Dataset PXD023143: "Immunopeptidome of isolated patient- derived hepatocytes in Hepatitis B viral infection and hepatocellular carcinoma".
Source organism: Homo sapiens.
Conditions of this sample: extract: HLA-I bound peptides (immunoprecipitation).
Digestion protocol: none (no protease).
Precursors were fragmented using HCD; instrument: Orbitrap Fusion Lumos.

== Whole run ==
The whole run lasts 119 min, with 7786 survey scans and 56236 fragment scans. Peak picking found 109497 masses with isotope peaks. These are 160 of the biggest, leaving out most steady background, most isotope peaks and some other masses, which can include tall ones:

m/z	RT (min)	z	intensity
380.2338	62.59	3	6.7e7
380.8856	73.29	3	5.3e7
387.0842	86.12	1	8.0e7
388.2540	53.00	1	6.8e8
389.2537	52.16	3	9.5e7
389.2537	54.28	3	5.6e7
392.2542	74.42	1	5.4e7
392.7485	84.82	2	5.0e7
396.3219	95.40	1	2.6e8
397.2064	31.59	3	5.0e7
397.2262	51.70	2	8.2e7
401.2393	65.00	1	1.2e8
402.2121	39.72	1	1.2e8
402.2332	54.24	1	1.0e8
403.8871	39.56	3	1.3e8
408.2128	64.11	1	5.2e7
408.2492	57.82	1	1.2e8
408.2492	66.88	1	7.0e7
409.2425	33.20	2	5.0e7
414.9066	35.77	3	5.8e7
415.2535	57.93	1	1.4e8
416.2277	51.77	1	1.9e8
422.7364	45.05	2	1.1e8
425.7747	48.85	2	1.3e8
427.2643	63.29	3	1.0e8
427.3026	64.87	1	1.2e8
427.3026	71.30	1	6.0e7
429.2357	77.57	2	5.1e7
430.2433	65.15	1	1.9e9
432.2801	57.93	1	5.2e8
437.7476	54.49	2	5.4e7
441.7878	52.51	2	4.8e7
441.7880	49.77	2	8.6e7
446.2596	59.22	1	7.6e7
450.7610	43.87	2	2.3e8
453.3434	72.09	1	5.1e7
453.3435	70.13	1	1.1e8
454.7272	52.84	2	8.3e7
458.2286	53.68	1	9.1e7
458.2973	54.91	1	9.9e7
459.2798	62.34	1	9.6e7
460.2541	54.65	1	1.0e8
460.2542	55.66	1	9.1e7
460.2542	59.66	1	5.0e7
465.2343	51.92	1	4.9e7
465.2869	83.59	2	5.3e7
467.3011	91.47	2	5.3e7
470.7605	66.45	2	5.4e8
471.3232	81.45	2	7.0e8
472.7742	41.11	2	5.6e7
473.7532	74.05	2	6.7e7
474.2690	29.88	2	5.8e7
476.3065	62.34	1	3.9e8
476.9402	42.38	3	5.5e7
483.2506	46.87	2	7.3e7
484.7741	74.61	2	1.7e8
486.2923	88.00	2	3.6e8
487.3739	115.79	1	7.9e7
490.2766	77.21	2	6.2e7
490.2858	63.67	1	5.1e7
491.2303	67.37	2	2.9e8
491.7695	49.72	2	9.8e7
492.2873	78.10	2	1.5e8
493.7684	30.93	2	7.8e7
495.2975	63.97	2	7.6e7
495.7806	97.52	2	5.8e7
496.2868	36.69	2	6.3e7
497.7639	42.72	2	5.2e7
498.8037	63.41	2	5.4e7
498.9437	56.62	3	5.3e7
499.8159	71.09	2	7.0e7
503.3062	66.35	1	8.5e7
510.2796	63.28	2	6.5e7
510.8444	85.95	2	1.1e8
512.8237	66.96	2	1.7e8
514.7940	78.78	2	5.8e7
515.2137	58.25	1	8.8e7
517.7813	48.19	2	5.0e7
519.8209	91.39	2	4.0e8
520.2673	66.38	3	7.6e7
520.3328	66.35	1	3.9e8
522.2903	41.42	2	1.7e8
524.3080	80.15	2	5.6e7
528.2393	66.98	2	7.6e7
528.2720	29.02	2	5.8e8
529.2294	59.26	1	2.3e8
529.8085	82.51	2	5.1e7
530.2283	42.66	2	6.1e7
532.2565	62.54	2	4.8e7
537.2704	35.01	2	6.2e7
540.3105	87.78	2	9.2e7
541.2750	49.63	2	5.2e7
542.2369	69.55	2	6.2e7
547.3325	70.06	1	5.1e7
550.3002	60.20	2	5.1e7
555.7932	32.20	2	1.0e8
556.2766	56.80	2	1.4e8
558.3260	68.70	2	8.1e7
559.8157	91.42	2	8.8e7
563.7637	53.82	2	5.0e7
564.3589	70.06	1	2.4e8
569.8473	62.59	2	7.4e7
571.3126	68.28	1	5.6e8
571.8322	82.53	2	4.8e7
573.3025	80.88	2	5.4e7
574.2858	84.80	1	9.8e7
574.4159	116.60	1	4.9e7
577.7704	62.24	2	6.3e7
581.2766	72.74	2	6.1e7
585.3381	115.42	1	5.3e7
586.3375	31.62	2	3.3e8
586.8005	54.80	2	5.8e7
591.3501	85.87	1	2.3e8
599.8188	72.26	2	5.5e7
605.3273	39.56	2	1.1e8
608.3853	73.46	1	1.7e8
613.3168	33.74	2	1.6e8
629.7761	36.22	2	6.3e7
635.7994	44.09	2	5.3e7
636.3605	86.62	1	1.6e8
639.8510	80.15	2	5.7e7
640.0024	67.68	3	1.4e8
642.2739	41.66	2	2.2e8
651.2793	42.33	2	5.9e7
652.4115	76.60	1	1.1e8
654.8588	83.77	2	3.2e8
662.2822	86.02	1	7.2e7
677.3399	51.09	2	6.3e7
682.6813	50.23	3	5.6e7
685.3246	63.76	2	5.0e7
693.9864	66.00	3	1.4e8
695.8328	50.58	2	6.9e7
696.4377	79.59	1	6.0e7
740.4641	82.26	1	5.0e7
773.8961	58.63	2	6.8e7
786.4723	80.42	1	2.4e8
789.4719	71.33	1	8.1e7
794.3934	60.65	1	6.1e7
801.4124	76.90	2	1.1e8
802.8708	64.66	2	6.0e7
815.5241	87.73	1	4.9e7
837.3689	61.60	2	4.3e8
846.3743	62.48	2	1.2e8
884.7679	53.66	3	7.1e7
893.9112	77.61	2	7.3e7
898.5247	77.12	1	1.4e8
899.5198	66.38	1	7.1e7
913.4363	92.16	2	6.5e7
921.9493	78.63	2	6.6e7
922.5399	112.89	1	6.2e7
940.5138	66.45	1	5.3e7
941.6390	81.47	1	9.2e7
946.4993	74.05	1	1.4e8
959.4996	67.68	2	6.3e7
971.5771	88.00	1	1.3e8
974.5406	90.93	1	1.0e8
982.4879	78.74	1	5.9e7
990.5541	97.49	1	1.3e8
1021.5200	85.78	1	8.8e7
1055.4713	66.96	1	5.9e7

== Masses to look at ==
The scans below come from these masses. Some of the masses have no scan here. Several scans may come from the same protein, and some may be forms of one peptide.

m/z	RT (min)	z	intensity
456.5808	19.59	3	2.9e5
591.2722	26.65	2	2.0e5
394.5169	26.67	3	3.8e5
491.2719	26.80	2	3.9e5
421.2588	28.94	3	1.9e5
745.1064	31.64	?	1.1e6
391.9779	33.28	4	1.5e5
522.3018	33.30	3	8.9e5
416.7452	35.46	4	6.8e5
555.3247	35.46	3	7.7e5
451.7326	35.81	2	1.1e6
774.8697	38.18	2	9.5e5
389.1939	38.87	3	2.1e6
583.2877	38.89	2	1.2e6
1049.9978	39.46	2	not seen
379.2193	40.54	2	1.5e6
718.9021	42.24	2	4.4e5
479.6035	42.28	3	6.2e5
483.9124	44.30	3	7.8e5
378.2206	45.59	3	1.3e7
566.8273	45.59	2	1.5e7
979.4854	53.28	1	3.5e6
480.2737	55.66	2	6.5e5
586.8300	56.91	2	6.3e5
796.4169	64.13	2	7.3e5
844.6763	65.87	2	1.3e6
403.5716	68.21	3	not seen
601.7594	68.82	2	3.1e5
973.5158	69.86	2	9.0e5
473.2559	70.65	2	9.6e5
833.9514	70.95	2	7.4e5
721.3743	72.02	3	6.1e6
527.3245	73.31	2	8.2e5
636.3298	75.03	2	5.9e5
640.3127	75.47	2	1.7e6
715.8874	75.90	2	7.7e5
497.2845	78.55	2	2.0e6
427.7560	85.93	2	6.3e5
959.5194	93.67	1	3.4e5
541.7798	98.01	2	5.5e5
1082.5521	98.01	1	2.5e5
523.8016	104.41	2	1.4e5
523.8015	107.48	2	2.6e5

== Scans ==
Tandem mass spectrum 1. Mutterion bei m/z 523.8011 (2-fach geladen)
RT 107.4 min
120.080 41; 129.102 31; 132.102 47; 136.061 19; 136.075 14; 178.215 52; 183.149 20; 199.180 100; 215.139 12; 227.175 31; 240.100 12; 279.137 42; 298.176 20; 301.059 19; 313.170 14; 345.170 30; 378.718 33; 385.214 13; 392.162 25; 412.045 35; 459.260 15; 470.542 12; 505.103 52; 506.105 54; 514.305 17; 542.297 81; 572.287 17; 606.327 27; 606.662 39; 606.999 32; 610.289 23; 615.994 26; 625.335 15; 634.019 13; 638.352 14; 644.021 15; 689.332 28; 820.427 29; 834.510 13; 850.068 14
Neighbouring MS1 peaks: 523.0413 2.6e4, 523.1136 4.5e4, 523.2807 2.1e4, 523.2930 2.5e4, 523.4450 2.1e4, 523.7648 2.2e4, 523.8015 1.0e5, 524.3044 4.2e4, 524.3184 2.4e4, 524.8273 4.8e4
Putative peptide: LLPISPFM(+15.99)L, 75%
Source protein: NADH-ubiquinone oxidoreductase chain 2 (MT-ND2, P03891), if the peptide is right
Peak labels:
132.102: y1
279.137: y2
610.289: y5
820.427: y7
227.175: b2
215.139: y2-CH4SO
459.260: y4-CH4SO
199.180: a2
298.176: internal PIS
392.162: internal PFM(+15.99)
542.297: internal PISPF
689.332: internal PISPFM(+15.99)
120.080: imm(F)

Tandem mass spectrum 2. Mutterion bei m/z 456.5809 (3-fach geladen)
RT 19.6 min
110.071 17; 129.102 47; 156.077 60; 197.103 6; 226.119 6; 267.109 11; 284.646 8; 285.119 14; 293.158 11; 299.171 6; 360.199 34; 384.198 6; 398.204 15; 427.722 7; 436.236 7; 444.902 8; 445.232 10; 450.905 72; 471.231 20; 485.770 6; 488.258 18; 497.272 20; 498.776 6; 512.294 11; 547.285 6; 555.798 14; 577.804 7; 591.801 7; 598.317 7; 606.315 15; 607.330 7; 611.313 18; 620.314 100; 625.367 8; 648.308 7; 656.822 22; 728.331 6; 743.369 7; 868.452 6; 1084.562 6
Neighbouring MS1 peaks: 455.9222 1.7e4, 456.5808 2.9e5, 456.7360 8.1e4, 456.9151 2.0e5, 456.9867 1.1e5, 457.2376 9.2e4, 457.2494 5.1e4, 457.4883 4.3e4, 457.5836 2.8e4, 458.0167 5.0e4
Putative peptide: KENKNEKVIEH, 99%
Source protein: Protein S100-A9 (S100A9, P06702)
Peak labels:
156.077: y1
285.119: y2
398.204: y3
497.272: y4
625.367: y5
868.452: y7
498.776: y8 2+
555.798: y9 2+
620.314: y10 2+
743.369: b6
436.236: b7 2+
485.770: b8 2+
267.109: y2-H2O
547.285: y9-NH3 2+
611.313: y10-H2O 2+
427.722: b7-NH3 2+
598.317: b10-NH3 2+
450.905: p-NH3 3+
110.071: imm(H)

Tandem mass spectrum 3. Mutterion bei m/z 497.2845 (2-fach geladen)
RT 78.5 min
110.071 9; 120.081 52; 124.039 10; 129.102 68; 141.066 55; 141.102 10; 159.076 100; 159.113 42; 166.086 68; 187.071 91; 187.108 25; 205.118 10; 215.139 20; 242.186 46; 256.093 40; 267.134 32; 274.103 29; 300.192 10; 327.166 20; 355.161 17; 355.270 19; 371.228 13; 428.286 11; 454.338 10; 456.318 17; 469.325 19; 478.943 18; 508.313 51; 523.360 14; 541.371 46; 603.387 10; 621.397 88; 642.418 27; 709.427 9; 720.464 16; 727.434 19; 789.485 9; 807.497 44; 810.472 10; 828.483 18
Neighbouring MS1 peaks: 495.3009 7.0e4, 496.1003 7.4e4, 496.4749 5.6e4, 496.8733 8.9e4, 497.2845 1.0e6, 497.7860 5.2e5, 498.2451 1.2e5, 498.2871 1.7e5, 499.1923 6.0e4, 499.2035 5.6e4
Putative peptide: GESVLKLTF, 99%
Source protein: HMG box-containing protein 1 (HBP1, O60381)
Peak labels:
166.086: y1
267.134: y2
508.313: y4
621.397: y5
720.464: y6
807.497: y7
187.071: b2
274.103: b3
727.434: b7
828.483: b8
603.387: y5-H2O
789.485: y7-H2O
256.093: b3-H2O
355.161: b4-H2O
709.427: b7-H2O
810.472: b8-H2O
159.076: a2
159.113: internal SV-CO
187.108: internal SV
215.139: internal LT
242.186: internal LK
300.192: internal SVL
355.270: internal LKL
428.286: internal SVLK
454.338: internal VLKL
456.318: internal LKLT
120.081: imm(F)

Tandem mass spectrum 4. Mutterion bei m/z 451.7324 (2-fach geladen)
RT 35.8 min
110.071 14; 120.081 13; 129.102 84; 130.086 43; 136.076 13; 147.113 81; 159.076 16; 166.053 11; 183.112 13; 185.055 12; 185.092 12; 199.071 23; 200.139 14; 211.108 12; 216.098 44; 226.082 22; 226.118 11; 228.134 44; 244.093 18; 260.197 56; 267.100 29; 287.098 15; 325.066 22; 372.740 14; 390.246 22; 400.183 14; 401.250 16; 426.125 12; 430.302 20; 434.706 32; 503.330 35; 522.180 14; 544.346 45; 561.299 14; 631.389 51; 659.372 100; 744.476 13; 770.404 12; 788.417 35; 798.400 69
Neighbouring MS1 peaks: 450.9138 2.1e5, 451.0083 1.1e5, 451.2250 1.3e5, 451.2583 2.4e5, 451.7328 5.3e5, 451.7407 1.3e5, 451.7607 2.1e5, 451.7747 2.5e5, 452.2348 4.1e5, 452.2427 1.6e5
Putative peptide: NEDNGIIK, 99%
Source protein: Large ribosomal subunit protein uL4 (RPL4, P36578)
Peak labels:
147.113: y1
260.197: y2
430.302: y4
544.346: y5
659.372: y6
788.417: y7
244.093: b2
129.102: y1-H2O
130.086: y1-NH3
770.404: y7-H2O
226.082: b2-H2O
216.098: a2
287.098: internal DNG
400.183: internal DNGI

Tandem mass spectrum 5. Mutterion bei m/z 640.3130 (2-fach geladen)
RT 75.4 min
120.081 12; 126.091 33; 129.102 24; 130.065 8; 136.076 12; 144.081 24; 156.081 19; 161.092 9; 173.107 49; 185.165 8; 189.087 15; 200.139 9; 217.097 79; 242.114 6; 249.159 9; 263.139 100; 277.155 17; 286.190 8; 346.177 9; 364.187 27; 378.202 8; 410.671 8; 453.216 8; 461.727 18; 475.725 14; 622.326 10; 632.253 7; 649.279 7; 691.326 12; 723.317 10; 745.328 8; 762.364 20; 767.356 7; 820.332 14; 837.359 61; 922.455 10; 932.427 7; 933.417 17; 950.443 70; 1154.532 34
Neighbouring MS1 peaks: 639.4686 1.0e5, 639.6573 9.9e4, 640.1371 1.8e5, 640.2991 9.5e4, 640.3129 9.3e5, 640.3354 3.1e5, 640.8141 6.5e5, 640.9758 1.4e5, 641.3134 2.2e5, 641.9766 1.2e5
Putative peptide: unknown

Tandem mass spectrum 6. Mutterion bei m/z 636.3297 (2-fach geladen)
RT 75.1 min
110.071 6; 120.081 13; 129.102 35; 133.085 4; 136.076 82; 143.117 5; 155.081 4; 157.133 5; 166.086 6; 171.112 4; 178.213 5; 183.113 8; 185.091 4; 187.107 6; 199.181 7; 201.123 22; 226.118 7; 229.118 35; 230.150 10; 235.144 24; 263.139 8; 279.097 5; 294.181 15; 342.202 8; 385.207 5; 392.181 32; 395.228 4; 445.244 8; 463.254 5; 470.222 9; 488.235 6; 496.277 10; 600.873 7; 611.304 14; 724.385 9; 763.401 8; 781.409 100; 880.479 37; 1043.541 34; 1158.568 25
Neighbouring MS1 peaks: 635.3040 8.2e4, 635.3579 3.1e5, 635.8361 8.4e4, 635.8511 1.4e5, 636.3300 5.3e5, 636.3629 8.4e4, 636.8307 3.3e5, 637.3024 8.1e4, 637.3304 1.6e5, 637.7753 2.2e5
Putative peptide: LDYVGLDTTKF, 99%
Source protein: Hydroxyacyl-coenzyme A dehydrogenase, mitochondrial (HADH, Q16836)
Peak labels:
166.086: y1
294.181: y2
395.228: y3
496.277: y4
611.304: y5
724.385: y6
781.409: y7
880.479: y8
1043.541: y9
1158.568: y10
229.118: b2
392.181: b3
763.401: y7-H2O
201.123: a2
143.117: internal GL-CO
171.112: internal GL
230.150: internal TK
235.144: internal YV-CO
263.139: internal YV
279.097: internal DY
385.207: internal VGLD
120.081: imm(F)
136.076: imm(Y)

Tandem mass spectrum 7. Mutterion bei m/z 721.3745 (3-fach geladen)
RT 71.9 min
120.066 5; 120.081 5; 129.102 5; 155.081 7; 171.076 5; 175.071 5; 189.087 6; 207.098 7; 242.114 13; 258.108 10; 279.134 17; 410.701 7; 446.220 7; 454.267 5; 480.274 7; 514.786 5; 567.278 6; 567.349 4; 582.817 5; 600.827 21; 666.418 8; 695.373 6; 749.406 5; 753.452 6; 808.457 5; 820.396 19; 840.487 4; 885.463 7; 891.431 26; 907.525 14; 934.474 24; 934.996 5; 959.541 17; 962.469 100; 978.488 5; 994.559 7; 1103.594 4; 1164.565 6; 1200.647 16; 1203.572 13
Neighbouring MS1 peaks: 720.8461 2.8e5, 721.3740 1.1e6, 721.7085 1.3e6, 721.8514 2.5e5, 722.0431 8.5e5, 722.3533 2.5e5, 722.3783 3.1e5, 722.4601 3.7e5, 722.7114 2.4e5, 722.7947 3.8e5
Putative peptide: no peptide assigned

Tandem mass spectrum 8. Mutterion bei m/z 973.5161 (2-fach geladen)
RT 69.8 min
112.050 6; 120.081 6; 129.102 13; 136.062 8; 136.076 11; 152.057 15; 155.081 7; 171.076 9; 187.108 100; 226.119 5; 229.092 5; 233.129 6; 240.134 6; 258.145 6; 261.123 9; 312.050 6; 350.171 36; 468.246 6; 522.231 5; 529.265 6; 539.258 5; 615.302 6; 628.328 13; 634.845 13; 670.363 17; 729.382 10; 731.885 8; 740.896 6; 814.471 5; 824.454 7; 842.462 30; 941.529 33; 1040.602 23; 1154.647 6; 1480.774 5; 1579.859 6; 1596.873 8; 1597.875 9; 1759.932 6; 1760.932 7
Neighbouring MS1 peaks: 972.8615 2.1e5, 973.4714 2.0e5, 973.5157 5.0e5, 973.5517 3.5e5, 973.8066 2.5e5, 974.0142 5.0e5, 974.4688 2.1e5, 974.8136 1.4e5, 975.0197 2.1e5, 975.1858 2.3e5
Putative peptide: KEVGDVTIVVNNAGTVYPA, 99%
Source protein: 17-beta-hydroxysteroid dehydrogenase 13 (HSD17B13, Q7Z5P4)
Peak labels:
187.108: y2
350.171: y3
258.145: b2
529.265: b5
628.328: b6
729.382: b7
842.462: b8
941.529: b9
1040.602: b10
1154.647: b11
634.845: b12 2+
670.363: b13 2+
1596.873: b16
1759.932: b17
240.134: b2-H2O
824.454: b8-H2O
1480.774: b15-NH3
740.896: b15-NH3 2+
1579.859: b16-NH3
814.471: a8
229.092: internal NN
233.129: internal YP-CO
261.123: internal YP
136.076: imm(Y)
1597.875: b16 isotope
1760.932: b17 isotope

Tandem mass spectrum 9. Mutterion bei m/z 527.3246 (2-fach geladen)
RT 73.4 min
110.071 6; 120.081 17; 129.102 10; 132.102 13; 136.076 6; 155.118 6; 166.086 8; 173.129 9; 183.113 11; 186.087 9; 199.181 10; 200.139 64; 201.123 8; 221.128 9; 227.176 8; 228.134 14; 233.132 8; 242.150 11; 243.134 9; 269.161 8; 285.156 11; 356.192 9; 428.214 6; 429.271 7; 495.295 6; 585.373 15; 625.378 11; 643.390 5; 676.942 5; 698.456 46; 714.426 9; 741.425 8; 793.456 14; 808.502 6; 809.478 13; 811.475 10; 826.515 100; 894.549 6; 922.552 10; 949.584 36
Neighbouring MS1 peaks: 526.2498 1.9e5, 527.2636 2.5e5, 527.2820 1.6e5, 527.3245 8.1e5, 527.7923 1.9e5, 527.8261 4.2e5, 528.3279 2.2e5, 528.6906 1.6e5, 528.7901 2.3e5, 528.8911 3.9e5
Putative peptide: NLQLRPSLI, 99%
Source protein: Glutathione S-transferase kappa 1 (GSTK1, Q9Y2Q3)
Peak labels:
132.102: y1
429.271: y4
585.373: y5
698.456: y6
826.515: y7
228.134: b2
356.192: b3
625.378: b5
922.552: b8
227.176: y2-H2O
808.502: y7-H2O
200.139: a2
894.549: a8
173.129: internal SL-CO
183.113: internal SL-H2O
201.123: internal SL
242.150: internal LQ

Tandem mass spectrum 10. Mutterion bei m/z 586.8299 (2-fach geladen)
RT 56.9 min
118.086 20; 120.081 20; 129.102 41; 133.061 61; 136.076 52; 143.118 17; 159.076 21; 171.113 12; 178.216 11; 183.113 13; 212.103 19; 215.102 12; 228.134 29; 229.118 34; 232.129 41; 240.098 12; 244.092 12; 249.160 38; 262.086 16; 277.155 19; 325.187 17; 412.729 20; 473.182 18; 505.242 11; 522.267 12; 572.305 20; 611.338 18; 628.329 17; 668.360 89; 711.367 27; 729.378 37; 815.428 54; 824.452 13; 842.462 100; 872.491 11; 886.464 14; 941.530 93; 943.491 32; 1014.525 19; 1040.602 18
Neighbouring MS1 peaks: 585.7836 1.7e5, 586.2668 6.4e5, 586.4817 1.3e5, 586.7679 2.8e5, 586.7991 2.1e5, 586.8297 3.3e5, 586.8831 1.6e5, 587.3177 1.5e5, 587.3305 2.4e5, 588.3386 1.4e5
Against scan 8, the neutral mass is about 773.37 Da lighter. Recurring here: scan 8's b6, b7, b8, b9 and b10.
Putative peptide: KEVGDVTIVVN, 99%
Source protein: 17-beta-hydroxysteroid dehydrogenase 13 (HSD17B13, Q7Z5P4)
Peak labels:
133.061: y1
232.129: y2
628.329: b6
729.378: b7
842.462: b8
941.530: b9
1040.602: b10
215.102: y2-NH3
711.367: b7-H2O
824.452: b8-H2O
412.729: b8-H2O 2+

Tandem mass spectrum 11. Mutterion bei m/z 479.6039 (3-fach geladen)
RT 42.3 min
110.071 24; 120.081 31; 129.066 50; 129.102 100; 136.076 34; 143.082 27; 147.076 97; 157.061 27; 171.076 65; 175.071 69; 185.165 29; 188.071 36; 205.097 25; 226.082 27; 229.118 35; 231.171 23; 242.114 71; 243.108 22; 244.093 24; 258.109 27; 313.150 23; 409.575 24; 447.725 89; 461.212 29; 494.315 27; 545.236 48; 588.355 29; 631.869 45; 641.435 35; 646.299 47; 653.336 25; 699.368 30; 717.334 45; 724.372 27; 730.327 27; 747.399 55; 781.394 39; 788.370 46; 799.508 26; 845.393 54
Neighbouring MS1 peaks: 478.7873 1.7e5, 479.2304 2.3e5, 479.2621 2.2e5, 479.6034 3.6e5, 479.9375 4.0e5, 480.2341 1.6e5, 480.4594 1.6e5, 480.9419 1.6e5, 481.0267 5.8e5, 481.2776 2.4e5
Putative peptide: SSSSTASASAKKIIV, 90%
Source protein: Hydroxyacyl-coenzyme A dehydrogenase, mitochondrial (HADH, Q16836)
Peak labels:
231.171: y2
494.315: y10 2+
588.355: y12 2+
631.869: y13 2+
175.071: b2
157.061: b2-H2O
244.093: b3-H2O
147.076: a2

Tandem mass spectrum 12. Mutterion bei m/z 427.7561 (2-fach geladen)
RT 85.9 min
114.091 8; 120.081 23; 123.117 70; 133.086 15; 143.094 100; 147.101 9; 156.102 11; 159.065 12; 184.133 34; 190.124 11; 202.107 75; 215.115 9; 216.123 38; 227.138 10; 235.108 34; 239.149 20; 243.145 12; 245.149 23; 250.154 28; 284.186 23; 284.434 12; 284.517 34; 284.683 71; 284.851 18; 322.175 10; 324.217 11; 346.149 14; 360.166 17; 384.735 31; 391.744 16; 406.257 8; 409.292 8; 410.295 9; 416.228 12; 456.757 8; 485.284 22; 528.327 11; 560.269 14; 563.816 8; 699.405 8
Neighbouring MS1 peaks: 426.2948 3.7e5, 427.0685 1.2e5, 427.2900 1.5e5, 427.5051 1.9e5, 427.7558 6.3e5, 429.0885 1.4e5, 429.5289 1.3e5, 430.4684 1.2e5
Putative peptide: no confident match

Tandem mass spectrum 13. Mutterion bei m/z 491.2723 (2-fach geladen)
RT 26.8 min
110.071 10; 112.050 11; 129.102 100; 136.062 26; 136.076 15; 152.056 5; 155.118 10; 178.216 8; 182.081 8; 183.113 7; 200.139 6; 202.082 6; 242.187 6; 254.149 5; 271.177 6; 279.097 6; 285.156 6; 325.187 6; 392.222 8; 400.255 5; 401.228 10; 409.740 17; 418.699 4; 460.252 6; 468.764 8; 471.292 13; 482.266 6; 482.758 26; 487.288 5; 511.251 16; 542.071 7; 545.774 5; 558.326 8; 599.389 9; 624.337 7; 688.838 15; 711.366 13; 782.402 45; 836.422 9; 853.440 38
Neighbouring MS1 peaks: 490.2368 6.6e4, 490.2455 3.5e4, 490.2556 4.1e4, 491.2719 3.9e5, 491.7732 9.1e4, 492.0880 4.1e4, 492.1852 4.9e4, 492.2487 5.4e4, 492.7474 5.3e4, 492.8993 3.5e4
Putative peptide: KAASLKSNY, 99%
Source protein: Large ribosomal subunit protein uL4 (RPL4, P36578)
Peak labels:
182.081: y1
511.251: y4
624.337: y5
711.366: y6
782.402: y7
853.440: y8
200.139: b2
271.177: b3
471.292: b5
599.389: b6
279.097: y2-NH3
836.422: y8-NH3
183.113: b2-NH3
254.149: b3-NH3
392.222: b8-NH3 2+
482.266: p-H2O 2+
482.758: p-NH3 2+
202.082: internal SN
242.187: internal LK
400.255: internal ASLK
136.076: imm(Y)

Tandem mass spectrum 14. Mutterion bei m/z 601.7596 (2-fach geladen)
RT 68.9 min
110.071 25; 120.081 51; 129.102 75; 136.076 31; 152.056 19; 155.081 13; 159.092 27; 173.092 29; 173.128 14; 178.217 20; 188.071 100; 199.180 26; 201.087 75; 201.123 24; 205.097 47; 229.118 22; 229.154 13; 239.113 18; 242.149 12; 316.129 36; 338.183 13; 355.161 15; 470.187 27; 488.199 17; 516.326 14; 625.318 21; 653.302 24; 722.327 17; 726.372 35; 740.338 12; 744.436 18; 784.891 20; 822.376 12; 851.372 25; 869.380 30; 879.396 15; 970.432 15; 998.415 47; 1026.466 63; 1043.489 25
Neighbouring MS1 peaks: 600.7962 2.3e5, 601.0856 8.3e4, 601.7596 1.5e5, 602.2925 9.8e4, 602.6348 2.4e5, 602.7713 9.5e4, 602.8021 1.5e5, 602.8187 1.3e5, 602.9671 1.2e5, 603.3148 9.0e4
Putative peptide: HTVWESEEW, 99%
Source protein: COMM domain-containing protein 8 (COMMD8, Q9NX08)
Peak labels:
205.097: y1
239.113: b2
338.183: b3
653.302: b5
740.338: b6
869.380: b7
998.415: b8
316.129: y2-H2O
722.327: b6-H2O
851.372: b7-H2O
970.432: a8
110.071: imm(H)
159.092: imm(W)

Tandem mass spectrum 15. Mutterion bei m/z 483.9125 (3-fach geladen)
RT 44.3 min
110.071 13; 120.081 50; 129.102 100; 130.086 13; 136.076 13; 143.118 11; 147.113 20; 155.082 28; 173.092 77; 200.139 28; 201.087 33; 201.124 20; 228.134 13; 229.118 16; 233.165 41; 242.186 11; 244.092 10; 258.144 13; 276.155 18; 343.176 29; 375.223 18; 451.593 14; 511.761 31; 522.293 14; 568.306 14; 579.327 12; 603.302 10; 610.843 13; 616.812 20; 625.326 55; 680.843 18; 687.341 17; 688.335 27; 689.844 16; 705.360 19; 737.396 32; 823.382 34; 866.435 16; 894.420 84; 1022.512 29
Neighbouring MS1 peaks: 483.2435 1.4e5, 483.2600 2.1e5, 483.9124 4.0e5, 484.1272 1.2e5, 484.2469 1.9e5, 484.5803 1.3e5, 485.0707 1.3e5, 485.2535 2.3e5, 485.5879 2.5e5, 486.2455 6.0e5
Putative peptide: AENLKAGDEFVEK, 99%
Source protein: Hydroxyacyl-coenzyme A dehydrogenase, mitochondrial (HADH, Q16836)
Peak labels:
147.113: y1
276.155: y2
375.223: y3
522.293: y4
823.382: y7
894.420: y8
1022.512: y9
511.761: y9 2+
568.306: y10 2+
625.326: y11 2+
689.844: y12 2+
201.087: b2
129.102: y1-H2O
130.086: y1-NH3
258.144: y2-H2O
616.812: y11-NH3 2+
680.843: y12-H2O 2+
173.092: a2
200.139: internal KA
201.124: internal VE-CO
228.134: internal NL
229.118: internal VE
242.186: internal LK
244.092: internal EN
120.081: imm(F)

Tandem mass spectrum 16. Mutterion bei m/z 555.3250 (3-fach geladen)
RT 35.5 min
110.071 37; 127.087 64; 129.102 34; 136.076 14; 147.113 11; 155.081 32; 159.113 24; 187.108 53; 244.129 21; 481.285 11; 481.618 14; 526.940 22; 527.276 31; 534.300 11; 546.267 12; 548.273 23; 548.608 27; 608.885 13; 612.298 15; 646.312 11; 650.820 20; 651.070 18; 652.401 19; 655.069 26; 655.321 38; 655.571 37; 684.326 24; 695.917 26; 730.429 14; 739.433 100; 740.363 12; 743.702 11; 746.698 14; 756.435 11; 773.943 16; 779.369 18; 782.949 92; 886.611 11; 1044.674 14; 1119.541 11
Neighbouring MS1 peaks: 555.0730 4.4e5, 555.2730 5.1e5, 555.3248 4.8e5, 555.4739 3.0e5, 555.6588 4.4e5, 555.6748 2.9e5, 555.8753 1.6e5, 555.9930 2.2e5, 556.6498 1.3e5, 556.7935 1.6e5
Putative peptide: VSSSSTASASAKKIIVK, 99%
Source protein: Hydroxyacyl-coenzyme A dehydrogenase, mitochondrial (HADH, Q16836)
Peak labels:
147.113: y1
886.611: y8
1044.674: y10
608.885: y12 2+
652.401: y13 2+
695.917: y14 2+
739.433: y15 2+
782.949: y16 2+
187.108: b2
129.102: y1-H2O
730.429: y15-H2O 2+
773.943: y16-H2O 2+
159.113: a2

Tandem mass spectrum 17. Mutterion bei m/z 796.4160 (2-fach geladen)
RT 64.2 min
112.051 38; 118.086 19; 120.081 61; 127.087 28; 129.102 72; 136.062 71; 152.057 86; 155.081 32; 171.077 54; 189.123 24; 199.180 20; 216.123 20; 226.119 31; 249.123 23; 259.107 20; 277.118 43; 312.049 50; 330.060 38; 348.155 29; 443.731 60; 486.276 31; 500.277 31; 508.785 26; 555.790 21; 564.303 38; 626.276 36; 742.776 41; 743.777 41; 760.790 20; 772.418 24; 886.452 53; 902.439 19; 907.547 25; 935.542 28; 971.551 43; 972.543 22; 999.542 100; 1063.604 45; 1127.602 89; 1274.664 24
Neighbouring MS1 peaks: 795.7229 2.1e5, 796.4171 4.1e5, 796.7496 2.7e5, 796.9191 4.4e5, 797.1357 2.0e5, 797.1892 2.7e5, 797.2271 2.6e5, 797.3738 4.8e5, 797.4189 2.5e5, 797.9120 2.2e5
Putative peptide: ILNRM(+15.99)QNIQFEAV, 99%
Source protein: 17-beta-hydroxysteroid dehydrogenase 13 (HSD17B13, Q7Z5P4)
Peak labels:
118.086: y1
189.123: y2
772.418: b6
886.452: b7
443.731: b7 2+
999.542: b8
500.277: b8 2+
1127.602: b9
564.303: b9 2+
1274.664: b10
935.542: b8-CH4SO
1063.604: b9-CH4SO
555.790: b9-NH3 2+
199.180: a2
348.155: internal FEA
120.081: imm(F)

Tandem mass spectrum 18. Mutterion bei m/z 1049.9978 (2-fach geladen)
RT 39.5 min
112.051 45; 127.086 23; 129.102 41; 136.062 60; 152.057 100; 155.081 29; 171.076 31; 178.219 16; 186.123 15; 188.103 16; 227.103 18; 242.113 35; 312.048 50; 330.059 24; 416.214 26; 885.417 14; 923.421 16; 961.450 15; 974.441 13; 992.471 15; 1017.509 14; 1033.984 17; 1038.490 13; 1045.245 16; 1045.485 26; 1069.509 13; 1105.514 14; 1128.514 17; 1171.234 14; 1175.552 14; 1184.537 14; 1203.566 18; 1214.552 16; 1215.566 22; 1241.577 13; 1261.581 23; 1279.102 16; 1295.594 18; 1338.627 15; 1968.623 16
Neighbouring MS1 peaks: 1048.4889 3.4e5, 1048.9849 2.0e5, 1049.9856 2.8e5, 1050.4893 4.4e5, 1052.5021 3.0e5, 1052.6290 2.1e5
Putative peptide: unidentified

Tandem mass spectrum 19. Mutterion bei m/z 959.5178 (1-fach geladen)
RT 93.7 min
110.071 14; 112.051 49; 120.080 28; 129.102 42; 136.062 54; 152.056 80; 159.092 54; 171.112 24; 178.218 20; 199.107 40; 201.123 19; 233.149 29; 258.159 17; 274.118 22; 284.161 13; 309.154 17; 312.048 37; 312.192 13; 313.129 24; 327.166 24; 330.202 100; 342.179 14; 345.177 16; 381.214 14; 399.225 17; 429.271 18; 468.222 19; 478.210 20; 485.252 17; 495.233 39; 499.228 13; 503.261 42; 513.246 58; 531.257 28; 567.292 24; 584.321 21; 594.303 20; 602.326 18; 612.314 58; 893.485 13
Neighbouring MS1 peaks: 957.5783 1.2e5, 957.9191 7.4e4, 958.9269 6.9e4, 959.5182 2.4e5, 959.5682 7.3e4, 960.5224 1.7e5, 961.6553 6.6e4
Putative peptide: SLGSWVPTI, 95%
Source protein: Granulocyte colony-stimulating factor receptor (CSF3R, Q99062)
Peak labels:
233.149: y2
330.202: y3
429.271: y4
201.123: b2
345.177: b4
531.257: b5
312.192: y3-H2O
327.166: b4-H2O
513.246: b5-H2O
612.314: b6-H2O
503.261: a5
159.092: imm(W)

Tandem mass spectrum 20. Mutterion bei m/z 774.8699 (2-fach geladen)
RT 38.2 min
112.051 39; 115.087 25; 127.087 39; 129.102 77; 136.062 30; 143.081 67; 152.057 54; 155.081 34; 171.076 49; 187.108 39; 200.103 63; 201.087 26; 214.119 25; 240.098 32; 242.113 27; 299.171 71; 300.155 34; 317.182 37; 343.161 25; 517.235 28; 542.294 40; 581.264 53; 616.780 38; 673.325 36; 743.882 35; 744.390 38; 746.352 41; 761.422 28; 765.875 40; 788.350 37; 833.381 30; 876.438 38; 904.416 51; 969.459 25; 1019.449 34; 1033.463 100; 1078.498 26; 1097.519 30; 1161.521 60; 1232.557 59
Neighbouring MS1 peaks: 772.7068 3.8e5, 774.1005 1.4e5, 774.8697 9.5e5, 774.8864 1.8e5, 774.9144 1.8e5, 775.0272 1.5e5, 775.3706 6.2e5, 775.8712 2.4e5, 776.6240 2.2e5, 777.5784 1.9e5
Putative peptide: AAAEKAGM(+15.99)SAEQAQGL, 99%
Source protein: Glutathione S-transferase kappa 1 (GSTK1, Q9Y2Q3)
Peak labels:
317.182: y3
143.081: b2
214.119: b3
343.161: b4
542.294: b6
746.352: b8
833.381: b9
904.416: b10
1033.463: b11
517.235: b11 2+
1161.521: b12
581.264: b12 2+
1232.557: b13
616.780: b13 2+
299.171: y3-H2O
300.155: y3-NH3
969.459: b11-CH4SO
1097.519: b12-CH4SO
115.087: a2
200.103: internal QA
201.087: internal AE

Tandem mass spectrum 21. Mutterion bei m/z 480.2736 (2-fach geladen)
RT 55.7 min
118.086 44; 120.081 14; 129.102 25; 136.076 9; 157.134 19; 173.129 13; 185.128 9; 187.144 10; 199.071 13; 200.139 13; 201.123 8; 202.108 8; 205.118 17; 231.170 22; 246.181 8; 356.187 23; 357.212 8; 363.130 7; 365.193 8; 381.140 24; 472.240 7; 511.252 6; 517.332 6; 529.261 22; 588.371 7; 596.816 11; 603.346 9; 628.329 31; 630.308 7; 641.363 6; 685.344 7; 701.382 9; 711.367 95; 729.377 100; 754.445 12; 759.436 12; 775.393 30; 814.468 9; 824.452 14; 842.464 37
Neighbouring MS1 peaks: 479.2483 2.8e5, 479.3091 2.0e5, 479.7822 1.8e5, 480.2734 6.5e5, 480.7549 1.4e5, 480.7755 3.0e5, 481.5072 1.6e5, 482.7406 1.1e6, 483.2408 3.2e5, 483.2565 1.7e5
Relative to scan 10, the neutral mass is about 213.11 Da lighter. Shared peaks include scan 10's b6, b7 and b8.
Putative peptide: KEVGDVTIV, 99%
Source protein: 17-beta-hydroxysteroid dehydrogenase 13 (HSD17B13, Q7Z5P4)
Peak labels:
118.086: y1
231.170: y2
357.212: b3
529.261: b5
628.329: b6
729.377: b7
365.193: b7 2+
842.464: b8
511.252: b5-H2O
711.367: b7-H2O
356.187: b7-H2O 2+
824.452: b8-H2O
701.382: a7
814.468: a8
173.129: internal VT-CO
201.123: internal VT

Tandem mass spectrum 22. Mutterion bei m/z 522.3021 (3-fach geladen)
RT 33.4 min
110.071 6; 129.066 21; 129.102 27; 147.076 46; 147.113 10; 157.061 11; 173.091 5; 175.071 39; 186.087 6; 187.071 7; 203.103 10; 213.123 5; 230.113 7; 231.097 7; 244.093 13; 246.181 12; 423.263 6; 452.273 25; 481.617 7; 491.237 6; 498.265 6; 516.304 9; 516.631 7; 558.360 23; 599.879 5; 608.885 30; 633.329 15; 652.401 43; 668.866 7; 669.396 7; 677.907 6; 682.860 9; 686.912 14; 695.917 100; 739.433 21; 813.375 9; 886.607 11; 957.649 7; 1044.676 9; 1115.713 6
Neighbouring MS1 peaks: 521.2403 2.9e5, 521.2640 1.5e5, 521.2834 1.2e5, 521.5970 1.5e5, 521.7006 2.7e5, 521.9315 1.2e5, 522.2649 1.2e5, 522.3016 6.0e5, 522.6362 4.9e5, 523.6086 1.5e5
Against scan 16, the neutral mass is about 99.07 Da lighter. The peaks in common include scan 16's y1, y8, y10, y12 2+, y13 2+, y14 2+ and y15 2+.
Putative peptide: SSSSTASASAKKIIVK, 99%
Source protein: Hydroxyacyl-coenzyme A dehydrogenase, mitochondrial (HADH, Q16836)
Peak labels:
147.113: y1
246.181: y2
886.607: y8
957.649: y9
1044.676: y10
1115.713: y11
558.360: y11 2+
608.885: y12 2+
652.401: y13 2+
695.917: y14 2+
739.433: y15 2+
175.071: b2
129.102: y1-H2O
599.879: y12-H2O 2+
686.912: y14-H2O 2+
157.061: b2-H2O
244.093: b3-H2O
147.076: a2
516.304: p-H2O 3+
516.631: p-NH3 3+
173.091: internal TA
230.113: internal ASA

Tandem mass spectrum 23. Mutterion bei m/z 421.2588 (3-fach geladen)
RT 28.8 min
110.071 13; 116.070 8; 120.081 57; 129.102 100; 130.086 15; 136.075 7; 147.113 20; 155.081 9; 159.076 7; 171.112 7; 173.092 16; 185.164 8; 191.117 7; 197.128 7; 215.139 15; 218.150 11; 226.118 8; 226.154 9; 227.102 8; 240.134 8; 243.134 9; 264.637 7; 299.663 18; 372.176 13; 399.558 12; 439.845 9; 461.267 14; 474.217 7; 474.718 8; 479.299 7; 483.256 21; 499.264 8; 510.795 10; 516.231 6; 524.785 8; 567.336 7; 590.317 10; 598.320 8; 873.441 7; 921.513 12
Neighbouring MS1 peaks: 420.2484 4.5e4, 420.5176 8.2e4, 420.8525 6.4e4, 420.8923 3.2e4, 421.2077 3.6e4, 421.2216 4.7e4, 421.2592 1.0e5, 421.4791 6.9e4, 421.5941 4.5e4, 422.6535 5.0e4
Putative peptide: KLVAENKFGKK, 99%
Source protein: Hydroxyacyl-coenzyme A dehydrogenase, mitochondrial (HADH, Q16836)
Peak labels:
147.113: y1
479.299: y4
921.513: y8
461.267: y8 2+
510.795: y9 2+
567.336: y10 2+
129.102: y1-H2O
130.086: y1-NH3
120.081: imm(F)

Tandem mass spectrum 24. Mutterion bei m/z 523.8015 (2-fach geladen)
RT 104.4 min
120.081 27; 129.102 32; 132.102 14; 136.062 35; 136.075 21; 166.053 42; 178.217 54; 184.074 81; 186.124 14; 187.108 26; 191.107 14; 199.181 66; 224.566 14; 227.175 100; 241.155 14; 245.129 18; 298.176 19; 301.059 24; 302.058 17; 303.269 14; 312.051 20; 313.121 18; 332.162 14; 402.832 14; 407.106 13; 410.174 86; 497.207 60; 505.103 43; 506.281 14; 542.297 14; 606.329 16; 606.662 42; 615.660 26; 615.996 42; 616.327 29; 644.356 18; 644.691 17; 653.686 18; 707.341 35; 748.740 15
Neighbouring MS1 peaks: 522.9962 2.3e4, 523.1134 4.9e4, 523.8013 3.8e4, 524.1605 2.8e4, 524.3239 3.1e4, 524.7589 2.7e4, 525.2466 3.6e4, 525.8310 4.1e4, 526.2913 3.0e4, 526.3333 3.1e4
Putative peptide: LLLPISPFM(+15.99), 99%
Source protein: NADH-ubiquinone oxidoreductase chain 2 (MT-ND2, P03891)
Peak labels:
166.053: y1
313.121: y2
410.174: y3
497.207: y4
707.341: y6
227.175: b2
199.181: a2
298.176: internal PIS
332.162: internal SPF
542.297: internal PISPF
120.081: imm(F)

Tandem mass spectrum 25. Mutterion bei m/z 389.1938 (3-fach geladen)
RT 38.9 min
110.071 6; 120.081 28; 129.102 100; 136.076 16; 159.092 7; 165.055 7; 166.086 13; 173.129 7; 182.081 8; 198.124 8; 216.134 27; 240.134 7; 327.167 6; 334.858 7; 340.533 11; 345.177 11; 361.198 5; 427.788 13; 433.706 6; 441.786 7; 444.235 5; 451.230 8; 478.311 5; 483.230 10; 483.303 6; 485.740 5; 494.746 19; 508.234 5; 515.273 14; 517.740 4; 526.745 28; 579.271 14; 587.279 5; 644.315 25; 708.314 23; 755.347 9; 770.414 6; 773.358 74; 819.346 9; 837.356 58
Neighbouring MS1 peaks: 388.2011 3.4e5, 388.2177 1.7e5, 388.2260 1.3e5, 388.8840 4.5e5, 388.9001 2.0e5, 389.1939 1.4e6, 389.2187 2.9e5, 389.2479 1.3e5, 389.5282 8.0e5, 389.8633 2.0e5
Putative peptide: ISKEEAM(+15.99)RW, 99%
Source protein: Large ribosomal subunit protein uL5 (RPL11, P62913)
Peak labels:
361.198: y2
508.234: y3
579.271: y4
708.314: y5
837.356: y6
483.230: y7 2+
526.745: y8 2+
444.235: y3-CH4SO
515.273: y4-CH4SO
644.315: y5-CH4SO
773.358: y6-CH4SO
819.346: y6-H2O
451.230: y7-CH4SO 2+
494.746: y8-CH4SO 2+
517.740: y8-H2O 2+
173.129: a2
327.167: internal SKE-H2O
345.177: internal SKE
159.092: imm(W)

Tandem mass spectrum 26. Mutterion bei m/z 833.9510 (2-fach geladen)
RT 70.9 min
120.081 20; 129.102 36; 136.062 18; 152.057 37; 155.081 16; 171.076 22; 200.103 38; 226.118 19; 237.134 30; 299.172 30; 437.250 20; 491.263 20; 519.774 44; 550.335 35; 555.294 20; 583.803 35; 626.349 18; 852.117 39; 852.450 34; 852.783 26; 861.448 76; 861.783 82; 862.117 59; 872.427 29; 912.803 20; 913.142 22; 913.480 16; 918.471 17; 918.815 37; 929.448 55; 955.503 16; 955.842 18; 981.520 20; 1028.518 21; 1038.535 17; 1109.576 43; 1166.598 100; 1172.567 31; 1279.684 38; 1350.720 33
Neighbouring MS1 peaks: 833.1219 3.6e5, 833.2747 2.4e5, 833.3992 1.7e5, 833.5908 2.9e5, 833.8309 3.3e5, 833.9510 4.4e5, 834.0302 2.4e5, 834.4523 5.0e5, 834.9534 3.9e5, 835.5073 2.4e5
Putative peptide: HVTVIGGGLM(+15.99)GAGIAQVA, 99%
Source protein: Hydroxyacyl-coenzyme A dehydrogenase, mitochondrial (HADH, Q16836)
Peak labels:
237.134: b2
437.250: b4
550.335: b5
981.520: b10
491.263: b10 2+
1038.535: b11
519.774: b11 2+
1109.576: b12
555.294: b12 2+
1166.598: b13
583.803: b13 2+
1279.684: b14
1350.720: b15
299.172: y3-H2O

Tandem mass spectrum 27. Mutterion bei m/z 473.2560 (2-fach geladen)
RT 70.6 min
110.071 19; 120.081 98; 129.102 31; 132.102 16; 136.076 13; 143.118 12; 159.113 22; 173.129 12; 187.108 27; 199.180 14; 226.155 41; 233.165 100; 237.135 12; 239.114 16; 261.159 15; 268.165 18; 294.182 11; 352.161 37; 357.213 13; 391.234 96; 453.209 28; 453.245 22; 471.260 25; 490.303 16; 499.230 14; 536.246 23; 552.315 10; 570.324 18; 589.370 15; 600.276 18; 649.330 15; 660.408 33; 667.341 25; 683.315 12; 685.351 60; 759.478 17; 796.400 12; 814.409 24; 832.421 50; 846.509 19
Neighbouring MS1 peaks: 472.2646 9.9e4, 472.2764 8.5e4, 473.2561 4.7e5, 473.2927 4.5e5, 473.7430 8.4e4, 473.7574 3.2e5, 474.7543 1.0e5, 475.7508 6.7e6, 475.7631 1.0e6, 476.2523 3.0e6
Putative peptide: LFDVHTTL, 98%
Source protein: Ciliogenesis and planar polarity effector 1 (CPLANE1, Q9H799)
Peak labels:
132.102: y1
471.260: y4
570.324: y5
685.351: y6
832.421: y7
261.159: b2
814.409: b7
453.245: y4-H2O
552.315: y5-H2O
667.341: y6-H2O
796.400: b7-H2O
233.165: a2
237.135: internal VH
239.114: internal HT
352.161: internal DVH
453.209: internal DVHT
499.230: internal FDVH
110.071: imm(H)
120.081: imm(F)

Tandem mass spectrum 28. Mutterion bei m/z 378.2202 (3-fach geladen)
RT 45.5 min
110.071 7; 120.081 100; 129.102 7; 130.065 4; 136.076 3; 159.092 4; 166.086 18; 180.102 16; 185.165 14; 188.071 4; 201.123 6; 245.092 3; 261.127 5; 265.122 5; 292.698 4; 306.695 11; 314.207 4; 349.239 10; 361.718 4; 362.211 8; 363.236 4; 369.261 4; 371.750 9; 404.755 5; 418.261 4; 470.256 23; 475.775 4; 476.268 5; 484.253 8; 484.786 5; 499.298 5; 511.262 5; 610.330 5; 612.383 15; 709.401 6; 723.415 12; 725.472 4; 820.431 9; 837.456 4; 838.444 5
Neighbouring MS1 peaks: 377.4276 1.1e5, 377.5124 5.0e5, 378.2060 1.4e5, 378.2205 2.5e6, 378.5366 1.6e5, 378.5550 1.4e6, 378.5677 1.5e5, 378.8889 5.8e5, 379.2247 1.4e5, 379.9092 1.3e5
Putative peptide: LVRKDLQNF, 98%
Source protein: Protein S100-A9 (S100A9, P06702)
Peak labels:
166.086: y1
369.261: b3
612.383: b5
306.695: b5 2+
725.472: b6
363.236: b6 2+
418.261: b7-H2O 2+
475.775: b8-NH3 2+
185.165: a2
499.298: internal VRKD
120.081: imm(F)

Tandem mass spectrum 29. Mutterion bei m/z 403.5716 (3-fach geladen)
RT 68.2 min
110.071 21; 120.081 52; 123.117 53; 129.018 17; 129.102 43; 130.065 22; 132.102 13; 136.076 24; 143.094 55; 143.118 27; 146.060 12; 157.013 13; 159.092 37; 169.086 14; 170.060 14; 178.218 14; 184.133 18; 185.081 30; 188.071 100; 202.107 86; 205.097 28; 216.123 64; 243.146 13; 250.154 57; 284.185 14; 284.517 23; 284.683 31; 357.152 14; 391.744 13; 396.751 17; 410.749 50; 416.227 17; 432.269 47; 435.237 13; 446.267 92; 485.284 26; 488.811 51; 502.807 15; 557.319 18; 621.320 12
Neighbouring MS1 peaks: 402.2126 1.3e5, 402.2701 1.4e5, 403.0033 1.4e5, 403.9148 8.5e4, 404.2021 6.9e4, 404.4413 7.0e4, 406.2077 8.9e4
Putative peptide: RVRSHLAALW, 90%
Source protein: Basigin (BSG, P35613)
Peak labels:
205.097: y1
410.749: b7 2+
446.267: b8 2+
502.807: b9 2+
120.081: b2-NH3 2+
110.071: imm(H)
159.092: imm(W)

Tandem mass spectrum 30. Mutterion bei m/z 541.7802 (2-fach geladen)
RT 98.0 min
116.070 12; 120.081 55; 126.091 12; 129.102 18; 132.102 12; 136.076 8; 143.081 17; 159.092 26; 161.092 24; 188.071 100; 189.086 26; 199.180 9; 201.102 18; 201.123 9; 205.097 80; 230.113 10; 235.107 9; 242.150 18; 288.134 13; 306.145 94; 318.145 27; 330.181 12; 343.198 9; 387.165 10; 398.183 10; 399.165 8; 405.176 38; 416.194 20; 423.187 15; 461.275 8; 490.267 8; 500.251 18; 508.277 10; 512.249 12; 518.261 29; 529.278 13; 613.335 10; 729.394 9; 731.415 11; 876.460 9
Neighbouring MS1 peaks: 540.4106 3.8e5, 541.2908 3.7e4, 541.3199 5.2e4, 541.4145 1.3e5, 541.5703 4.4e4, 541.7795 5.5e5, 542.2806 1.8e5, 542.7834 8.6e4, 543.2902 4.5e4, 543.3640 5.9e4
Putative peptide: STFSILQTW, 99%
Source protein: E3 ubiquitin-protein ligase RNF213 (RNF213, Q63HN8)
Peak labels:
205.097: y1
306.145: y2
189.086: b2
423.187: b4
288.134: y2-H2O
416.194: y3-H2O
529.278: y4-H2O
729.394: y6-H2O
876.460: y7-H2O
318.145: b3-H2O
405.176: b4-H2O
518.261: b5-H2O
161.092: a2
201.123: internal SI
230.113: internal QT
235.107: internal FS
242.150: internal LQ
343.198: internal LQT
461.275: internal FSIL
120.081: imm(F)
159.092: imm(W)

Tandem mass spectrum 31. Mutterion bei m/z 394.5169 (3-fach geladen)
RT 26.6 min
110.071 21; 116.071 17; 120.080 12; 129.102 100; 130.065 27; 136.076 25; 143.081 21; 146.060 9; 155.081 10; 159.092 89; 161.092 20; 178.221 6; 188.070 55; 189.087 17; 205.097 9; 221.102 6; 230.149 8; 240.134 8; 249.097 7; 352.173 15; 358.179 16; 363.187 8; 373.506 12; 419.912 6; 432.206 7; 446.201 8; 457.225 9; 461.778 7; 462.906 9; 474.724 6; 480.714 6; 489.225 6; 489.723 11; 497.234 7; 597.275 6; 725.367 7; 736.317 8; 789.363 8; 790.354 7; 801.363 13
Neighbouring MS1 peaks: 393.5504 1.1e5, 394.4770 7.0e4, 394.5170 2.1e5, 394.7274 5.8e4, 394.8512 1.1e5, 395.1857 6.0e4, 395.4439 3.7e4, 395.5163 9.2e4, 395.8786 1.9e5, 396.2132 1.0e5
Putative peptide: STKEM(+15.99)RNNW, 99%
Source protein: E3 ubiquitin-protein ligase RNF213 (RNF213, Q63HN8)
Peak labels:
205.097: y1
736.317: y5
497.234: y7 2+
189.087: b2
159.092: b3 2+
432.206: b7 2+
489.225: b8 2+
801.363: y6-CH4SO
480.714: b8-NH3 2+
161.092: a2

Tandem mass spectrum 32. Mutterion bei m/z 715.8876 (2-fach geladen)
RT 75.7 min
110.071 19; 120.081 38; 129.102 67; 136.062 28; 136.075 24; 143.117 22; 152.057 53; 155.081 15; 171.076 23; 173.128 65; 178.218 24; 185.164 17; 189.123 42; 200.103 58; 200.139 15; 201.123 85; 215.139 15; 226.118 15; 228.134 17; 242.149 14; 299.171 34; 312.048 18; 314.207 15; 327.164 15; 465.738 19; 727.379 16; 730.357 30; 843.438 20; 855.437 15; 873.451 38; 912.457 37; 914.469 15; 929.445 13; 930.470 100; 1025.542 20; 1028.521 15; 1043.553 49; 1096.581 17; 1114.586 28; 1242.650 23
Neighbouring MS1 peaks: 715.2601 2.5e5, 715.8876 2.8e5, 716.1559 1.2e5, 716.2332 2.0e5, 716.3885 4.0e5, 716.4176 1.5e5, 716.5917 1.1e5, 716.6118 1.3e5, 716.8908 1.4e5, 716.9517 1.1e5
Compared with scan 26, this peptide measures about 236.13 Da lighter. Moved by the same mass: scan 26's b4 to 201.123 (b2 here), b5 to 314.207 (b3 here), b12 to 873.451 (b10 here), b13 to 930.470 (b11 here), b14 to 1043.553 (b12 here).
Putative peptide: TVIGGGLM(+15.99)GAGIAQVA, 90%
Source protein: Hydroxyacyl-coenzyme A dehydrogenase, mitochondrial (HADH, Q16836)
Peak labels:
189.123: y2
201.123: b2
314.207: b3
873.451: b10
930.470: b11
1043.553: b12
1114.586: b13
1242.650: b14
299.171: y3-H2O
727.379: b8-H2O
855.437: b10-H2O
912.457: b11-H2O
1025.542: b12-H2O
1096.581: b13-H2O
173.128: a2
200.103: internal AQ
200.139: internal QV-CO
228.134: internal QV
242.149: internal AGI

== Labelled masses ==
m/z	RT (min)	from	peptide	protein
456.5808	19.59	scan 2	KENKNEKVIEH	S100A9
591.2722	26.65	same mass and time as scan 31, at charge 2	STKEM(+15.99)RNNW	RNF213
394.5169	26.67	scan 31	STKEM(+15.99)RNNW	RNF213
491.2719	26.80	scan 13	KAASLKSNY	RPL4
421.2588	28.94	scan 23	KLVAENKFGKK	HADH
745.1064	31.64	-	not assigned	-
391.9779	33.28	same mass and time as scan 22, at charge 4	SSSSTASASAKKIIVK	HADH
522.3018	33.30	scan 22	SSSSTASASAKKIIVK	HADH
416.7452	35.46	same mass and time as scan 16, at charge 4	VSSSSTASASAKKIIVK	HADH
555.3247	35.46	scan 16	VSSSSTASASAKKIIVK	HADH
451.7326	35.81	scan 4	NEDNGIIK	RPL4
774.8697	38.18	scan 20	AAAEKAGM(+15.99)SAEQAQGL	GSTK1
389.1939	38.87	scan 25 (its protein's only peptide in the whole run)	ISKEEAM(+15.99)RW	RPL11 (rests on one peptide)
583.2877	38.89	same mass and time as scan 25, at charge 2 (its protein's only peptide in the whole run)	ISKEEAM(+15.99)RW	RPL11 (rests on one peptide)
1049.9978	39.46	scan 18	not assigned	-
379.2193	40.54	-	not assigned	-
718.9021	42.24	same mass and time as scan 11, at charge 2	SSSSTASASAKKIIV	HADH
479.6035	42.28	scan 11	SSSSTASASAKKIIV	HADH
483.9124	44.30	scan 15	AENLKAGDEFVEK	HADH
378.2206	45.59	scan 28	LVRKDLQNF	S100A9
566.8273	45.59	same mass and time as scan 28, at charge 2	LVRKDLQNF	S100A9
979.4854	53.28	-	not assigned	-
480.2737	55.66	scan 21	KEVGDVTIV	HSD17B13
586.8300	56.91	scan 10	KEVGDVTIVVN	HSD17B13
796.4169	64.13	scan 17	ILNRM(+15.99)QNIQFEAV	HSD17B13
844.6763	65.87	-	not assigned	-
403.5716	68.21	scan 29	RVRSHLAALW	BSG
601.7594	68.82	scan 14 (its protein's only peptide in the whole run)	HTVWESEEW	COMMD8 (rests on one peptide)
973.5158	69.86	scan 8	KEVGDVTIVVNNAGTVYPA	HSD17B13
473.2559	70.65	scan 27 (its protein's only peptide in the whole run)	LFDVHTTL	CPLANE1 (rests on one peptide)
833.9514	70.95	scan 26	HVTVIGGGLM(+15.99)GAGIAQVA	HADH
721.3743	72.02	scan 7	not assigned	-
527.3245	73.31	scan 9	NLQLRPSLI	GSTK1
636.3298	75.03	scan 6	LDYVGLDTTKF	HADH
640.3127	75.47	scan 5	not assigned	-
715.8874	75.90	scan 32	TVIGGGLM(+15.99)GAGIAQVA	HADH
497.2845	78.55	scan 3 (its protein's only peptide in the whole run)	GESVLKLTF	HBP1 (rests on one peptide)
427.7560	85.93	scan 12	not assigned	-
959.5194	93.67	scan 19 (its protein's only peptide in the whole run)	SLGSWVPTI	CSF3R (rests on one peptide)
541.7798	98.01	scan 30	STFSILQTW	RNF213
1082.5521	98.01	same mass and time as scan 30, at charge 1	STFSILQTW	RNF213
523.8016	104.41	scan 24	LLLPISPFM(+15.99)	MT-ND2
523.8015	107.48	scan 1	LLPISPFM(+15.99)L (uncertain)	MT-ND2, if the peptide is right

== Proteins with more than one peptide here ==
- Scans 2 and 28: 2 peptides of Protein S100-A9 (S100A9, P06702). These scans cover residues 40-48 and 51-61 of its 114 residues.
- Scans 4 and 13: 2 peptides of Large ribosomal subunit protein uL4 (RPL4, P36578). These scans cover residues 212-219 and 269-277 of its 427 residues.
- Scans 6, 11, 15, 16, 22, 23, 26 and 32: 8 peptides of Hydroxyacyl-coenzyme A dehydrogenase, mitochondrial (HADH, Q16836). These scans cover residues 12-46, 83-95, 262-272 and 295-305 of its 314 residues.
- Scans 8, 10, 17 and 21: 4 peptides of 17-beta-hydroxysteroid dehydrogenase 13 (HSD17B13, Q7Z5P4). These scans cover residues 109-127 and 280-292 of its 300 residues.
- Scans 9 and 20: 2 peptides of Glutathione S-transferase kappa 1 (GSTK1, Q9Y2Q3). These scans cover residues 36-44 and 140-155 of its 226 residues.
- Scans 30 and 31: 2 peptides of E3 ubiquitin-protein ligase RNF213 (RNF213, Q63HN8). These scans cover residues 536-544 and 4669-4677 of its 5207 residues.